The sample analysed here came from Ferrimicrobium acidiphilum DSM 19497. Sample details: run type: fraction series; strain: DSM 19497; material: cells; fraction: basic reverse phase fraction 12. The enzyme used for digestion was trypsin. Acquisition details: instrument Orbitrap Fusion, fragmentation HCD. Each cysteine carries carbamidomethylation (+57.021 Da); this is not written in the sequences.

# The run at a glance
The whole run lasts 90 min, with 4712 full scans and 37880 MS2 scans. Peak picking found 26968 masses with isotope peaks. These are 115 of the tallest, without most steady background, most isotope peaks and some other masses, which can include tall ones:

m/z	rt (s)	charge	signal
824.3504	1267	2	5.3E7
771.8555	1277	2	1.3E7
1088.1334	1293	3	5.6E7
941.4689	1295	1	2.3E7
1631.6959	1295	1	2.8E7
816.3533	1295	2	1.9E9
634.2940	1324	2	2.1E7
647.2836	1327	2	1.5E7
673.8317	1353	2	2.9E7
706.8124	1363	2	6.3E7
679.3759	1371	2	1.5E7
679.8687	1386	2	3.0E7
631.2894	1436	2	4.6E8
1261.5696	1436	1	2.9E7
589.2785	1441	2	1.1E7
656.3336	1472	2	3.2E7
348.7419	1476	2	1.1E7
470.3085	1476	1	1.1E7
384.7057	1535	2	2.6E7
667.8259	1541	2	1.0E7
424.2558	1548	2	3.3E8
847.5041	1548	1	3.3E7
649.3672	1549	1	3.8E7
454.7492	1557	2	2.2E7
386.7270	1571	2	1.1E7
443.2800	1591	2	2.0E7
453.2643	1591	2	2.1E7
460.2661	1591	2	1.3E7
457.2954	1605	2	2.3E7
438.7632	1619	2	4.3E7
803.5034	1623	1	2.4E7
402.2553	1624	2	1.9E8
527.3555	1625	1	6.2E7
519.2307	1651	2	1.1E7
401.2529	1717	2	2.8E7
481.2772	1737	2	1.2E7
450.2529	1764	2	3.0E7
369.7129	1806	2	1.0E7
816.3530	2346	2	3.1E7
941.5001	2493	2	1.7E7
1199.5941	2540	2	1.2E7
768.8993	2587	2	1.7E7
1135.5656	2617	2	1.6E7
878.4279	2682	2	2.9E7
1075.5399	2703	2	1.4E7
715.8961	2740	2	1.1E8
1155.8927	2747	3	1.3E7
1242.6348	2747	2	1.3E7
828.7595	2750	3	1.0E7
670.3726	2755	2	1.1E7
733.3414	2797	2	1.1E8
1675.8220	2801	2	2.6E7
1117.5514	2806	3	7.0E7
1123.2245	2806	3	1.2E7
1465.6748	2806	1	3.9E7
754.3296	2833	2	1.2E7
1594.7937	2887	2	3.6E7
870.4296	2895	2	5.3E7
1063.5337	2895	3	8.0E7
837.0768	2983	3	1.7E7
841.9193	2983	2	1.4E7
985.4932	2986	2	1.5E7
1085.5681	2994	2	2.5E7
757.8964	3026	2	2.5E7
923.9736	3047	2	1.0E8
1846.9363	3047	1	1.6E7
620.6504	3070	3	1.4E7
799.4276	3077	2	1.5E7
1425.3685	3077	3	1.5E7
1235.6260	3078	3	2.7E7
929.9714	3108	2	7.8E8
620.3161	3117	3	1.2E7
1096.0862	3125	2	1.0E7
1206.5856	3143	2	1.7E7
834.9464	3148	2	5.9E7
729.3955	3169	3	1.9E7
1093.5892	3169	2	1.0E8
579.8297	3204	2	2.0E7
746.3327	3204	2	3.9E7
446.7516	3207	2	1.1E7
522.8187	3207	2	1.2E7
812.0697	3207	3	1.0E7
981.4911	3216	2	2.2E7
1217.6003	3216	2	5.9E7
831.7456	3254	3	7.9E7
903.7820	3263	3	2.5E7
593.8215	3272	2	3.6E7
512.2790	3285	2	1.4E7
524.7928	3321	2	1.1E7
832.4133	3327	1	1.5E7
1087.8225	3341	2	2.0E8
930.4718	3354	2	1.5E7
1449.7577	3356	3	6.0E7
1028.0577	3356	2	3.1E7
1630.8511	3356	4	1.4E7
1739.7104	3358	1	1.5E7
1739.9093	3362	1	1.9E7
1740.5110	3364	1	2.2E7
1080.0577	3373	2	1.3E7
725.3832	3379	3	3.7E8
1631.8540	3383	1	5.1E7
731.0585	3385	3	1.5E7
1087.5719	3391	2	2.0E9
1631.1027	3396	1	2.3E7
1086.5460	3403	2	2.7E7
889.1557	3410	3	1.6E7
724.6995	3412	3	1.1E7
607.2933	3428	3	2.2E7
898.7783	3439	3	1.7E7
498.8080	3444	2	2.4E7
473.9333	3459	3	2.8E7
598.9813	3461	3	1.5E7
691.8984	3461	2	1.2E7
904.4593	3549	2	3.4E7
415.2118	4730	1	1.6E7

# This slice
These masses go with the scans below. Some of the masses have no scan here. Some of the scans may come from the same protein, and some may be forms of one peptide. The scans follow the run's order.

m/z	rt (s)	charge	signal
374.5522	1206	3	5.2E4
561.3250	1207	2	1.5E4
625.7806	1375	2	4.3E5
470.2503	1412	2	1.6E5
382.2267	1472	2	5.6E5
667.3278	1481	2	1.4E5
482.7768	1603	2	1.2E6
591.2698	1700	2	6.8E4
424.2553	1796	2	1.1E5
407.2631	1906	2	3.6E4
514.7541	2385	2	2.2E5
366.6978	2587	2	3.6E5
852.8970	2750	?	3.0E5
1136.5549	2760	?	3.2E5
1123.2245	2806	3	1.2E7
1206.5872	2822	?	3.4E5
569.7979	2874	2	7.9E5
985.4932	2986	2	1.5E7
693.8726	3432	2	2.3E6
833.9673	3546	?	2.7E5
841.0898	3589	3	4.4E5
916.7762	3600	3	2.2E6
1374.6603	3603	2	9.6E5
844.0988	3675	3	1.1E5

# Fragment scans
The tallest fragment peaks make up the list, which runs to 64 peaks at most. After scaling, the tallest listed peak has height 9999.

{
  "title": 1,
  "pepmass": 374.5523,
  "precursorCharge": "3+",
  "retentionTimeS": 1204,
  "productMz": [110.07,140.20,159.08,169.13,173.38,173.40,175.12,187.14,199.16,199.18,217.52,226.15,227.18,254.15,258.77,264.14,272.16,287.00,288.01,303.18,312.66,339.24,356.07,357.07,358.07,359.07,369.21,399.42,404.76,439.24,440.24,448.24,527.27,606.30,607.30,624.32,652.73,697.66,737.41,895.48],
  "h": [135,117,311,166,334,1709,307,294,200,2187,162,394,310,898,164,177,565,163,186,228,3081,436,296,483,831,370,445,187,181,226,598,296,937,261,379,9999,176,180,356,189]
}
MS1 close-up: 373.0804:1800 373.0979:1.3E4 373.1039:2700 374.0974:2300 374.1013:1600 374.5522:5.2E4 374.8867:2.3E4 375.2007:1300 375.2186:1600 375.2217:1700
Peak assignments: y_1 = 175.12, y_2 = 303.18, y_3 = 440.24, y_4 = 527.27, y_4^2+ = 264.14, y_5 = 624.32, y_5^2+ = 312.66, y_6 = 737.41, y_6^2+ = 369.21, y_8 = 895.48, y_8^2+ = 448.24, b_2 = 227.18, y_5-H2O = 606.30, y_5-NH3 = 607.30, y_8-H2O^2+ = 439.24, a_2 = 199.18, internal GT = 159.08, internal LGT-H2O = 254.15, internal LGT = 272.16, H immonium = 110.07
Interpretation: LLGTIPSHQR, probability 99%

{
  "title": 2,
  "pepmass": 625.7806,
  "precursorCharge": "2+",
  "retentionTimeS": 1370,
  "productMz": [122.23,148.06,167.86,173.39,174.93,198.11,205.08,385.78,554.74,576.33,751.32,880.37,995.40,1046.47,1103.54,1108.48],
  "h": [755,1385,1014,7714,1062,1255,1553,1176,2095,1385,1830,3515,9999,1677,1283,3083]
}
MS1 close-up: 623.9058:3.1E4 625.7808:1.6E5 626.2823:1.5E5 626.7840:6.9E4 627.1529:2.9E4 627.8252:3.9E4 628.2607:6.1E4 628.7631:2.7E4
Peak assignments: y_1 = 148.06, y_2 = 205.08, y_6 = 751.32, y_7 = 880.37, y_8 = 995.40, y_9 = 1108.48, y_9^2+ = 554.74, b_9 = 1046.47
Interpretation: AAIDEKW(ox)ESGE, probability 70%; or something else, probability 30%

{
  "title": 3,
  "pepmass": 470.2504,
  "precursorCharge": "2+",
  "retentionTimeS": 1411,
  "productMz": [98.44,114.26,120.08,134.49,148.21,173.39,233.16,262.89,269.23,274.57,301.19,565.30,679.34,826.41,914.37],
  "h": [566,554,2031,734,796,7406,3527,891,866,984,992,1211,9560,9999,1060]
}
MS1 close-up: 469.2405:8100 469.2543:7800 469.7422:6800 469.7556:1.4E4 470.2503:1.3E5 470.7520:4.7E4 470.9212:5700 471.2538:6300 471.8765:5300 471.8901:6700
Peak assignments: y_3 = 301.19, y_5 = 565.30, y_6 = 679.34, y_7 = 826.41, a_2 = 233.16, F immonium = 120.08
Interpretation: IFNTYGPK, probability 99%

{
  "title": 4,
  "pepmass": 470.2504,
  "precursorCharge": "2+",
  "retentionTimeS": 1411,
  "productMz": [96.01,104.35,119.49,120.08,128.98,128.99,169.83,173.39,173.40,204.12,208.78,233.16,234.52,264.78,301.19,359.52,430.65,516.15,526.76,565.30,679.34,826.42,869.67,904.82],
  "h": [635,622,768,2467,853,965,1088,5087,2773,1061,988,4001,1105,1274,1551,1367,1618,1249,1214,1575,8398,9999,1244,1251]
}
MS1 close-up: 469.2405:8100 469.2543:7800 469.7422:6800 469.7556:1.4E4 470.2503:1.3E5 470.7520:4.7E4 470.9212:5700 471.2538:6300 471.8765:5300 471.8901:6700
The same precursor as scan 3 and at about the same time. Shared peaks include that scan's y_3, y_5, y_6 and y_7.
Peak assignments: y_3 = 301.19, y_5 = 565.30, y_6 = 679.34, y_7 = 826.42, a_2 = 233.16, F immonium = 120.08
Interpretation: IFNTYGPK, probability 99%

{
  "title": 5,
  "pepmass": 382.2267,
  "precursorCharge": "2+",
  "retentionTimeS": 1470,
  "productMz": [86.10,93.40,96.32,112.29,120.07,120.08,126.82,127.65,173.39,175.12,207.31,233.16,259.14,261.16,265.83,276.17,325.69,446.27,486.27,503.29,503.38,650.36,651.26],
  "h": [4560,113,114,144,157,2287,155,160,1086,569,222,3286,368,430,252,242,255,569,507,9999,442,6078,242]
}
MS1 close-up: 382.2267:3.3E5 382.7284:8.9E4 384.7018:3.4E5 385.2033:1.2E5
Peak assignments: y_1 = 175.12, y_2 = 276.17, y_4 = 446.27, y_5 = 503.29, y_6 = 650.36, y_6^2+ = 325.69, b_2 = 261.16, y_2-NH3 = 259.14, y_5-NH3 = 486.27, a_2 = 233.16, L/I immonium = 86.10, F immonium = 120.08
Interpretation: IFGGITR, probability 99%

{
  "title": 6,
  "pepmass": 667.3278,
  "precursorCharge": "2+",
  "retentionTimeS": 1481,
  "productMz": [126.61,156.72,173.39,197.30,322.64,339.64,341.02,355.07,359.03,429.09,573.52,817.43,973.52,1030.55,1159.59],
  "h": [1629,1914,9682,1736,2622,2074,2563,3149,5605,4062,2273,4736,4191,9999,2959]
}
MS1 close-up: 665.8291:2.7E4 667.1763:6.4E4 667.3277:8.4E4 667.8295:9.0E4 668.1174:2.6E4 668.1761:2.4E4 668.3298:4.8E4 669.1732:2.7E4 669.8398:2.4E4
Peak assignments: y_7 = 817.43, y_9 = 973.52, y_10 = 1030.55, y_11 = 1159.59
Interpretation: SSEGGVEIEEVAK, probability 90%

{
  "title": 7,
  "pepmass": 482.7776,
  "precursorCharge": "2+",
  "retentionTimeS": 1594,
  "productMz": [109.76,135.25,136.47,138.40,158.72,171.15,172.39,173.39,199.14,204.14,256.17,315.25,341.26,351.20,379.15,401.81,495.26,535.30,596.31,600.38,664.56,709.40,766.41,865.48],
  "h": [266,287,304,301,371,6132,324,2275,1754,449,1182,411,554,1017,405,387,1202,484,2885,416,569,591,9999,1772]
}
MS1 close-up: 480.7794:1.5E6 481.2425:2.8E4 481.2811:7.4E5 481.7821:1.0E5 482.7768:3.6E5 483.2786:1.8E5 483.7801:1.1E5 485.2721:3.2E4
Peak assignments: y_2 = 204.14, y_3 = 351.20, y_5 = 495.26, y_6 = 596.31, y_7 = 709.40, y_8 = 766.41, y_9 = 865.48, b_2 = 199.14, b_3 = 256.17, a_2 = 171.15
Interpretation: VVGITGSFGK, probability 99%

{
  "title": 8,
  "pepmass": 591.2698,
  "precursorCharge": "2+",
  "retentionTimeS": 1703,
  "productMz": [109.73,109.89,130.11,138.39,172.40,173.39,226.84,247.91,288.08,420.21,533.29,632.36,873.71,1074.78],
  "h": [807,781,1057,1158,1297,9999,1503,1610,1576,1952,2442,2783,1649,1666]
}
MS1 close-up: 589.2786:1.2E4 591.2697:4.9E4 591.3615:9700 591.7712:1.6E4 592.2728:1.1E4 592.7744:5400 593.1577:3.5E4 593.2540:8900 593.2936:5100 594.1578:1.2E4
Peak assignments: y_4 = 420.21, y_5 = 533.29, y_6 = 632.36, b_3 = 288.08
Interpretation: DGDDFVIN(deam)GTK, probability 85%; or something else, probability 15%

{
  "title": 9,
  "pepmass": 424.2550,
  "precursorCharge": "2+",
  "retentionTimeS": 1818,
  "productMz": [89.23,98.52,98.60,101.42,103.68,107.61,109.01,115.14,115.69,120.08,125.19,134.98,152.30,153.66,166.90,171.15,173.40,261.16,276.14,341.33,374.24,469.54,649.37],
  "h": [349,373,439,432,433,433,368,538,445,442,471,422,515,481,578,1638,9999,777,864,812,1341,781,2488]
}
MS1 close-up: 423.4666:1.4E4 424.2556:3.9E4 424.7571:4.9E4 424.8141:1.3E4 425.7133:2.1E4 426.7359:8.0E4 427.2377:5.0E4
Peak assignments: nothing assigned
Interpretation: unknown

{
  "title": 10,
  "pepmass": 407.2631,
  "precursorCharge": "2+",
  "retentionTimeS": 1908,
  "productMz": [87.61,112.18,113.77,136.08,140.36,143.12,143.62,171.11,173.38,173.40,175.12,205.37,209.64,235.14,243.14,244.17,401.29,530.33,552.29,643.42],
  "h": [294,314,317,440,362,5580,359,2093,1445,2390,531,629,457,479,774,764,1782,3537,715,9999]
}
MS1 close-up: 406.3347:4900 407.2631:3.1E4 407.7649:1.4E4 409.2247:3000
Peak assignments: y_1 = 175.12, y_3 = 401.29, y_4 = 530.33, y_5 = 643.42, b_2 = 171.11, a_2 = 143.12, internal LE = 243.14
Interpretation: AVLELLR, probability 99%

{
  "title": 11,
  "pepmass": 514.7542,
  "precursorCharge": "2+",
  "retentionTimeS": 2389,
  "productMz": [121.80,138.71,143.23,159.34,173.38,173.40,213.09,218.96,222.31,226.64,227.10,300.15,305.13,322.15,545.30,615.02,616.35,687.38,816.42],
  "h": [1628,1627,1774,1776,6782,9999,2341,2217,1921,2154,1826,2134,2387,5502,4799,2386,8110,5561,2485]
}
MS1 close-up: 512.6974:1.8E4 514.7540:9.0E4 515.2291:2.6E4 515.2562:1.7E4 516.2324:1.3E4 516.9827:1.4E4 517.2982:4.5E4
Peak assignments: y_5 = 545.30, y_6 = 616.35, y_7 = 687.38, y_8 = 816.42, b_2 = 213.09
Interpretation: DPEAAVEAAR, probability 90%

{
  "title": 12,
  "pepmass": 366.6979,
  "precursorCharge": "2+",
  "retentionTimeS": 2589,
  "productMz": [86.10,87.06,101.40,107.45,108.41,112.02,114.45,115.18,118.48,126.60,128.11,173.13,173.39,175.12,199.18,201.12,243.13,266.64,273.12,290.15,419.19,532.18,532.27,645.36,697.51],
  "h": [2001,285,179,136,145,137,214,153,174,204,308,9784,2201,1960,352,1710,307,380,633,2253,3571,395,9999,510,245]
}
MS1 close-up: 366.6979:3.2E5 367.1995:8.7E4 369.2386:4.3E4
Peak assignments: nothing assigned
Interpretation: no peptide assigned

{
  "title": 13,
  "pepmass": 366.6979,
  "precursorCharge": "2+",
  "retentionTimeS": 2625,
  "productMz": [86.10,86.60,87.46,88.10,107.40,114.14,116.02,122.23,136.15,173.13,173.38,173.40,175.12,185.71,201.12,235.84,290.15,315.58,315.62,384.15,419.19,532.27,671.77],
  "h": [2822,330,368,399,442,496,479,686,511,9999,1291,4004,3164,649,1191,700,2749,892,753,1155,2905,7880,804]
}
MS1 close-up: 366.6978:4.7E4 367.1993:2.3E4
Peak assignments: y_5 = 532.27, b_2 = 201.12, a_2 = 173.13, L/I immonium = 86.10
Interpretation: LSNAEAK, probability 45%; or something else, probability 55%

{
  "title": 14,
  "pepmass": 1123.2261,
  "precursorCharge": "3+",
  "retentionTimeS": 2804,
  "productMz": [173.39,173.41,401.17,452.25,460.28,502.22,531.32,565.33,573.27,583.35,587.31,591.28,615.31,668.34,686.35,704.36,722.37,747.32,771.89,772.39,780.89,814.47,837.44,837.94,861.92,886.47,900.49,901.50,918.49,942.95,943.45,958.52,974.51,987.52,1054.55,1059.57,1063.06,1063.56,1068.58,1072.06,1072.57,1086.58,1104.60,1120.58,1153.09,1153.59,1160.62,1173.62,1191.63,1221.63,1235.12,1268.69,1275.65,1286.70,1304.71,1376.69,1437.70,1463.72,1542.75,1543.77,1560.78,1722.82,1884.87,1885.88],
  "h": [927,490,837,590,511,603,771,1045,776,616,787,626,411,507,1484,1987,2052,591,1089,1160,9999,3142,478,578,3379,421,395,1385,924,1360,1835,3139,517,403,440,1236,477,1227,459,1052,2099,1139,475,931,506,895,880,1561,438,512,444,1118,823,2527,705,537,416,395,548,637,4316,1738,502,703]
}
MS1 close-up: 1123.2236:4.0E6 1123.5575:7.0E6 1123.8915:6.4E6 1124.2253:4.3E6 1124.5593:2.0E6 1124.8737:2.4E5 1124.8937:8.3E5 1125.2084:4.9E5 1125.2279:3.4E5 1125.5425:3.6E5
Peak assignments: y_4 = 531.32, y_9 = 1120.58, y_16 = 1885.88, y_16^2+ = 943.45, y_8-H2O = 987.52
Interpretation: IWRTFGLKPHM(ox)VESFTVSN(deam)DPEFTEKVR, probability 35%; or something else, probability 65%

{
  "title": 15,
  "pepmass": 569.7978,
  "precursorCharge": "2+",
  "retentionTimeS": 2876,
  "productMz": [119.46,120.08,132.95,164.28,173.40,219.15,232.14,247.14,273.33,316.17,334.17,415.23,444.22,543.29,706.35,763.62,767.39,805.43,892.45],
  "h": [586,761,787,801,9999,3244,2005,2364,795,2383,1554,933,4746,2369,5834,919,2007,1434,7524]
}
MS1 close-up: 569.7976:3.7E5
Peak assignments: y_2 = 232.14, y_4 = 444.22, y_5 = 543.29, y_6 = 706.35, y_7 = 805.43, y_8 = 892.45, b_2 = 247.14, b_3 = 334.17, b_3-H2O = 316.17, b_4-H2O = 415.23, a_2 = 219.15, F immonium = 120.08
Interpretation: VFSVYVPN(deam)GR, probability 98%

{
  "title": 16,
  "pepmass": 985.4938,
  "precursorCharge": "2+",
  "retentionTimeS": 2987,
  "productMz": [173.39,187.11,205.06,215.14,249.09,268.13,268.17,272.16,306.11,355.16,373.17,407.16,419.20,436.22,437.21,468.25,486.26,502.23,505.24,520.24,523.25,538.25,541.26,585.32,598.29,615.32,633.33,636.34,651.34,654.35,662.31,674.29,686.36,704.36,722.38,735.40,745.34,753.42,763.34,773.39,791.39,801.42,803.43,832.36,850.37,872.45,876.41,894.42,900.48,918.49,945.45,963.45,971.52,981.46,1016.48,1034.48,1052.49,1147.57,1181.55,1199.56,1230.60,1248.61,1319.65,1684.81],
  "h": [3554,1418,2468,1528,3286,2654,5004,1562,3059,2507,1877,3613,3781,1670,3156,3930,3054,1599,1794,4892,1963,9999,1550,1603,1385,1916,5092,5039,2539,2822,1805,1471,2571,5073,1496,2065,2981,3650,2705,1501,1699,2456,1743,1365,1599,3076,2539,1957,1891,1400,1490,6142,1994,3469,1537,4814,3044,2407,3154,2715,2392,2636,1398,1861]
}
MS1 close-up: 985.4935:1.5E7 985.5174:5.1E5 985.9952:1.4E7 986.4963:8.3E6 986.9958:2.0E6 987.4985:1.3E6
Peak assignments: nothing assigned
Interpretation: none found

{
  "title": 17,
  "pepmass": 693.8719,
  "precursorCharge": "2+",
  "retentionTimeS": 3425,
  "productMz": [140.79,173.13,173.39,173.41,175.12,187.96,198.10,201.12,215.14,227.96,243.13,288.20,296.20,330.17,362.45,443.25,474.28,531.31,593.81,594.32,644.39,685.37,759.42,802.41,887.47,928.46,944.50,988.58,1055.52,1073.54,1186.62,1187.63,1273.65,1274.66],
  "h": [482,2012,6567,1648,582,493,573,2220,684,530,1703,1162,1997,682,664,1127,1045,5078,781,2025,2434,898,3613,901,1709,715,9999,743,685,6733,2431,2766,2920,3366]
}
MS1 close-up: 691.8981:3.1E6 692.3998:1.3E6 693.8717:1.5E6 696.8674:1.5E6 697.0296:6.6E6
Peak assignments: y_1 = 175.12, y_2 = 288.20, y_3 = 474.28, y_4 = 531.31, y_5 = 644.39, y_6 = 759.42, y_7 = 887.47, y_8 = 944.50, y_9 = 1073.54, y_10 = 1186.62, y_10^2+ = 593.81, y_11 = 1273.65, b_2 = 201.12, b_4 = 443.25, y_9-H2O = 1055.52, b_3-H2O = 296.20, a_2 = 173.13, internal LE-CO = 215.14, internal LE = 243.13, internal SLE = 330.17, y_10 iso1 = 1187.63, y_11 iso1 = 1274.66
Interpretation: ISLEGQDIGWLR, probability 99%

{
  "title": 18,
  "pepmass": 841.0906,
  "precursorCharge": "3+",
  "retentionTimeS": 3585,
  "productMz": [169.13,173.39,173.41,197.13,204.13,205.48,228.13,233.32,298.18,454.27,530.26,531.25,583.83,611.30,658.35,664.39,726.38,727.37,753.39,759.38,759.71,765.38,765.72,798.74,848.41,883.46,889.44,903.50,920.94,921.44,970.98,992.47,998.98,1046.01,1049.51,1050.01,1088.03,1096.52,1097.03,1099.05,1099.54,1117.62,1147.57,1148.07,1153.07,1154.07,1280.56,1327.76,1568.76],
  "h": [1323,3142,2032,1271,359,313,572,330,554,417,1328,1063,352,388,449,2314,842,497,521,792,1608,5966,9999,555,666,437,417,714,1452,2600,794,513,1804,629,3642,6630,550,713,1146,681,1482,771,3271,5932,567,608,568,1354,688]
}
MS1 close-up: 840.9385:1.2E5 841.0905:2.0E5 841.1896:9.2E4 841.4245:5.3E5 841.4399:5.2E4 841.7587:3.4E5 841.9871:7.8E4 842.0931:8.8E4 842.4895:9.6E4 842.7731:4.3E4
Peak assignments: y_2 = 204.13, y_5 = 530.26, y_7 = 726.38, y_9 = 992.47, y_17^2+ = 920.94, y_19^2+ = 998.98, y_20^2+ = 1049.51, y_21^2+ = 1099.05, y_22^2+ = 1147.57, y_22^3+ = 765.38, b_3 = 228.13, b_18-H2O^2+ = 889.44, y_22^3+ iso1 = 765.72, y_17^2+ iso1 = 921.44, y_20^2+ iso1 = 1050.01, y_22^2+ iso1 = 1148.07
Interpretation: AGVPVTGVFTSLLGDDHQ(deam)PVPNDGK, probability 80%; or something else, probability 20%

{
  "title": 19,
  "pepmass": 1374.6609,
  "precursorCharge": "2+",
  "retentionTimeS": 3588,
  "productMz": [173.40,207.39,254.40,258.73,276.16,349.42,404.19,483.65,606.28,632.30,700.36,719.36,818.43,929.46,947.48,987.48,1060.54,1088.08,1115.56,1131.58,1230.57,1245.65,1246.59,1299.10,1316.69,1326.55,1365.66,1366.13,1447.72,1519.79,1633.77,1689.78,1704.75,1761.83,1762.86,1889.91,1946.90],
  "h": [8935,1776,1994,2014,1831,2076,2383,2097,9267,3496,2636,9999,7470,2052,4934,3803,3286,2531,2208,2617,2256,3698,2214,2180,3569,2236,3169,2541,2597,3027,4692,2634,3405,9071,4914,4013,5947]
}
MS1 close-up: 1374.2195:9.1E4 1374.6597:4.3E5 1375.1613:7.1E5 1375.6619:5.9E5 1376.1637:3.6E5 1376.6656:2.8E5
Peak assignments: y_2 = 276.16, y_5 = 606.28, y_6 = 719.36, y_7 = 818.43, y_8 = 947.48, y_9 = 1060.54, y_10 = 1131.58, y_11 = 1245.65, y_12 = 1316.69, y_13 = 1447.72, y_15 = 1633.77, y_17 = 1761.83, y_19 = 1889.91, y_20 = 1946.90, y_25^2+ = 1246.59, b_4 = 404.19, b_6 = 632.30, b_11 = 987.48, b_13 = 1115.56, b_14 = 1230.57, y_8-H2O = 929.46, p-H2O^2+ = 1365.66, p-NH3^2+ = 1366.13
Interpretation: AANFLDLGGGAGADAMANALEVINTDEK, probability 99%

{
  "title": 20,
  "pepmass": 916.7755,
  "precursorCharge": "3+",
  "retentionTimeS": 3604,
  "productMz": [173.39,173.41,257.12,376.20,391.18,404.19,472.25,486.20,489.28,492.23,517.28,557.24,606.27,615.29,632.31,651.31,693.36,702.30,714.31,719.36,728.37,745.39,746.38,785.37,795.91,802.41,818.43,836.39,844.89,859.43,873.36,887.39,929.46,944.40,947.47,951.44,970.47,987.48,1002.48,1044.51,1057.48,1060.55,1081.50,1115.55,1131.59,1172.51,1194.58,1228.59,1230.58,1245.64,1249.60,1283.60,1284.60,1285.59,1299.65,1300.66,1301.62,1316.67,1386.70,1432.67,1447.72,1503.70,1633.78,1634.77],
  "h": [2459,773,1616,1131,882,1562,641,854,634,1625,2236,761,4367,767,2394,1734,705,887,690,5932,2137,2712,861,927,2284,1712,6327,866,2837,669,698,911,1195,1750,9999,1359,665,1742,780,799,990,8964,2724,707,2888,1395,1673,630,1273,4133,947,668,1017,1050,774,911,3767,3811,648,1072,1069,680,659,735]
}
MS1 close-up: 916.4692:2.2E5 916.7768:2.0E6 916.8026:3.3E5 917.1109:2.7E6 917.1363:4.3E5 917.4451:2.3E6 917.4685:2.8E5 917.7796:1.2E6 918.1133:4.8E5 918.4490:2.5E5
The same neutral mass as scan 19, at another charge and at about the same time. Recurring here: scan 19's y_7, y_8, y_9, y_10, y_11, y_12, y_13 and y_15.
Peak assignments: y_3 = 391.18, y_4 = 492.23, y_5 = 606.27, y_6 = 719.36, y_7 = 818.43, y_8 = 947.47, y_9 = 1060.55, y_10 = 1131.59, y_11 = 1245.64, y_12 = 1316.67, y_13 = 1447.72, y_15 = 1633.78, y_21^2+ = 1002.48, b_3 = 257.12, b_4 = 404.19, b_5 = 517.28, b_6 = 632.31, b_7 = 745.39, b_8 = 802.41, b_9 = 859.43, b_11 = 987.48, b_12 = 1044.51, b_13 = 1115.55, b_14 = 1230.58, b_15 = 1301.62, b_16 = 1432.67, b_17 = 1503.70, y_8-H2O = 929.46, y_12-NH3 = 1299.65, b_6-NH3 = 615.29, b_7-NH3 = 728.37, b_11-NH3 = 970.47, b_15-H2O = 1283.60, b_15-NH3 = 1284.60, a_4 = 376.20, a_5 = 489.28, y_12-NH3 iso1 = 1300.66, y_15 iso1 = 1634.77
Interpretation: AANFLDLGGGAGADAMANALEVINTDEK, probability 99%

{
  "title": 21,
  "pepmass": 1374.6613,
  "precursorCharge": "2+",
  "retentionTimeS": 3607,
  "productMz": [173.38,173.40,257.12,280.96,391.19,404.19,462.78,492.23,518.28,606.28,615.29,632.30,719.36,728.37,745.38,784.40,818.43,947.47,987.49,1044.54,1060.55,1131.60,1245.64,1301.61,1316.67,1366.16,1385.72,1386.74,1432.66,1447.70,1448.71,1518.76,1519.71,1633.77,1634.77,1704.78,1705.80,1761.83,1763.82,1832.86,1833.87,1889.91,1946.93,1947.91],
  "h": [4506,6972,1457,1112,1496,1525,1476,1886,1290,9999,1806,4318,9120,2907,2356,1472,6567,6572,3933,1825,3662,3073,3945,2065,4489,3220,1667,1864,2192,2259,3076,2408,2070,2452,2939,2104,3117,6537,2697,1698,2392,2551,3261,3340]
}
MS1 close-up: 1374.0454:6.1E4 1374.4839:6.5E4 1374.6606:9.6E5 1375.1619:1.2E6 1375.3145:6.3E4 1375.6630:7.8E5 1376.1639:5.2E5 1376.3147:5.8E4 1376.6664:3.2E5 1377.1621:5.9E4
The same precursor as scan 19 and at about the same time. The peaks in common include scan 19's y_10, y_11, y_12, y_13, y_15, y_17, y_19 and y_20.
Peak assignments: y_3 = 391.19, y_4 = 492.23, y_5 = 606.28, y_6 = 719.36, y_7 = 818.43, y_8 = 947.47, y_9 = 1060.55, y_10 = 1131.60, y_11 = 1245.64, y_12 = 1316.67, y_13 = 1447.70, y_14 = 1518.76, y_15 = 1633.77, y_16 = 1704.78, y_17 = 1761.83, y_18 = 1832.86, y_19 = 1889.91, y_20 = 1946.93, b_3 = 257.12, b_4 = 404.19, b_6 = 632.30, b_7 = 745.38, b_11 = 987.49, b_15 = 1301.61, b_16 = 1432.66, b_6-NH3 = 615.29, b_7-NH3 = 728.37, b_8-H2O = 784.40, p-NH3^2+ = 1366.16, y_13 iso1 = 1448.71, y_15 iso1 = 1634.77, y_18 iso1 = 1833.87
Interpretation: AANFLDLGGGAGADAMANALEVINTDEK, probability 99%

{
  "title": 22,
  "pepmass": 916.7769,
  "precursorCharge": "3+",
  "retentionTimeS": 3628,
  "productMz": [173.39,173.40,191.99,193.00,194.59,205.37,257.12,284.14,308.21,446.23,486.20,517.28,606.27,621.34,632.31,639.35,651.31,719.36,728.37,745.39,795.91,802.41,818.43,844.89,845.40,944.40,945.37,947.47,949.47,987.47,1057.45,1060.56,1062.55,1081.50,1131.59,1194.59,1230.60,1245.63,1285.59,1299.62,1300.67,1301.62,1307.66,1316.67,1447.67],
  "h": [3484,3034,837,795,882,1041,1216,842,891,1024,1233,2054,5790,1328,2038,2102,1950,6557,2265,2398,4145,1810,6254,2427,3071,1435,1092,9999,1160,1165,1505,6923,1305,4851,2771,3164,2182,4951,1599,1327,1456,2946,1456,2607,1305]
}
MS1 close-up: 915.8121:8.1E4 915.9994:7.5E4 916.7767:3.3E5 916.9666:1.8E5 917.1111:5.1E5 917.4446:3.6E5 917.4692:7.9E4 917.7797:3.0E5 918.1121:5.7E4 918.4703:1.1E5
The same neutral mass as scan 21, in a different charge state and at about the same time. Recurring here: that scan's y_5, y_6, y_7, y_8, y_9, y_10, y_11 and y_12.
Peak assignments: y_5 = 606.27, y_6 = 719.36, y_7 = 818.43, y_8 = 947.47, y_9 = 1060.56, y_10 = 1131.59, y_11 = 1245.63, y_12 = 1316.67, b_3 = 257.12, b_5 = 517.28, b_6 = 632.31, b_7 = 745.39, b_8 = 802.41, b_15 = 1301.62, b_7-NH3 = 728.37
Interpretation: AANFLDLGGGAGADAMANALEVINTDEK, probability 99%

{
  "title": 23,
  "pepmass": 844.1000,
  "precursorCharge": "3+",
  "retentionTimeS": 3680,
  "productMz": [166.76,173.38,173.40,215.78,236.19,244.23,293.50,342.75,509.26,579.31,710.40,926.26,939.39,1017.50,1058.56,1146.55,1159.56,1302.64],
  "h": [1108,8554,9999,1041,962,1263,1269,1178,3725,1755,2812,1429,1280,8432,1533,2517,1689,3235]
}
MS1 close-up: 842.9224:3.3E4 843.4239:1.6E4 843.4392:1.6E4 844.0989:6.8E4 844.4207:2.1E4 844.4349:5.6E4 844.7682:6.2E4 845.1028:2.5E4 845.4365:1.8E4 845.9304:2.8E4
Peak assignments: y_8 = 1017.50, y_8^2+ = 509.26, y_9 = 1146.55, y_11 = 1302.64, b_11 = 1058.56
Interpretation: VLDGAVAVFDAVAGVEPQ(deam)TETVWR, probability 50%; or something else, probability 50%

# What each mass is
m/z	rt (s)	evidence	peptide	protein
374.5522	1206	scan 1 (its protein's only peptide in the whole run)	LLGTIPSHQR	gabR (rests on one peptide)
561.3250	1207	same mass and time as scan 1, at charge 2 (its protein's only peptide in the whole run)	LLGTIPSHQR	gabR (rests on one peptide)
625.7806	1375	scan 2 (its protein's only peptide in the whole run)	AAIDEKW(ox)ESGE (uncertain)	sufD, if the peptide is right (rests on one peptide)
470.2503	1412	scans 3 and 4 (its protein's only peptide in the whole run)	IFNTYGPK	rffG2 (rests on one peptide)
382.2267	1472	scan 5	IFGGITR	sucC
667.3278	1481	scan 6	SSEGGVEIEEVAK	sucC
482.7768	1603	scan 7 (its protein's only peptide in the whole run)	VVGITGSFGK	murF (rests on one peptide)
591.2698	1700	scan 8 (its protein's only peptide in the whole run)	DGDDFVIN(deam)GTK	acdA5 (rests on one peptide)
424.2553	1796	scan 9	no label	-
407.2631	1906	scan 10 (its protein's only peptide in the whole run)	AVLELLR	rlmB (rests on one peptide)
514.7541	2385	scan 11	DPEAAVEAAR	sucC
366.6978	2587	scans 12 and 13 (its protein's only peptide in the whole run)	LSNAEAK (only a guess)	pdtaS, if the peptide is right (rests on one peptide)
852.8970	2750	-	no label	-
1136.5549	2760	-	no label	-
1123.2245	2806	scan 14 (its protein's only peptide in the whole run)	IWRTFGLKPHM(ox)VESFTVSN(deam)DPEFTEKVR (only a guess)	Integrase core domain protein (A0A0D8FQ37), if the peptide is right (rests on one peptide)
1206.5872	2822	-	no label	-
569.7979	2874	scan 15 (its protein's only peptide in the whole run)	VFSVYVPN(deam)GR	xthA (rests on one peptide)
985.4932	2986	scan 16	no label	-
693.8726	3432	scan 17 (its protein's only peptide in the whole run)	ISLEGQDIGWLR	TIGR04255 family protein (A0A0D8FTJ7) (rests on one peptide)
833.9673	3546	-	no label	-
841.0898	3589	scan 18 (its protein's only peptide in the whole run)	AGVPVTGVFTSLLGDDHQ(deam)PVPNDGK (uncertain)	Long-chain-fatty-acid--CoA ligase (A0A0D8FY06), if the peptide is right (rests on one peptide)
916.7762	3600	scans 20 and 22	AANFLDLGGGAGADAMANALEVINTDEK	sucC
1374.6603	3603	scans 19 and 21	AANFLDLGGGAGADAMANALEVINTDEK	sucC
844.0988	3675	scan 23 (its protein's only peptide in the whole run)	VLDGAVAVFDAVAGVEPQ(deam)TETVWR (uncertain)	fusA2, if the peptide is right (rests on one peptide)

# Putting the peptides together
- Scans 5, 6, 11, 19, 20, 21 and 22: 4 peptides of Succinate--CoA ligase [ADP-forming] subunit beta (sucC, A0A0D8FTE7). These scans cover residues 27-36, 118-130, 275-302 and 310-316 of its 383 residues.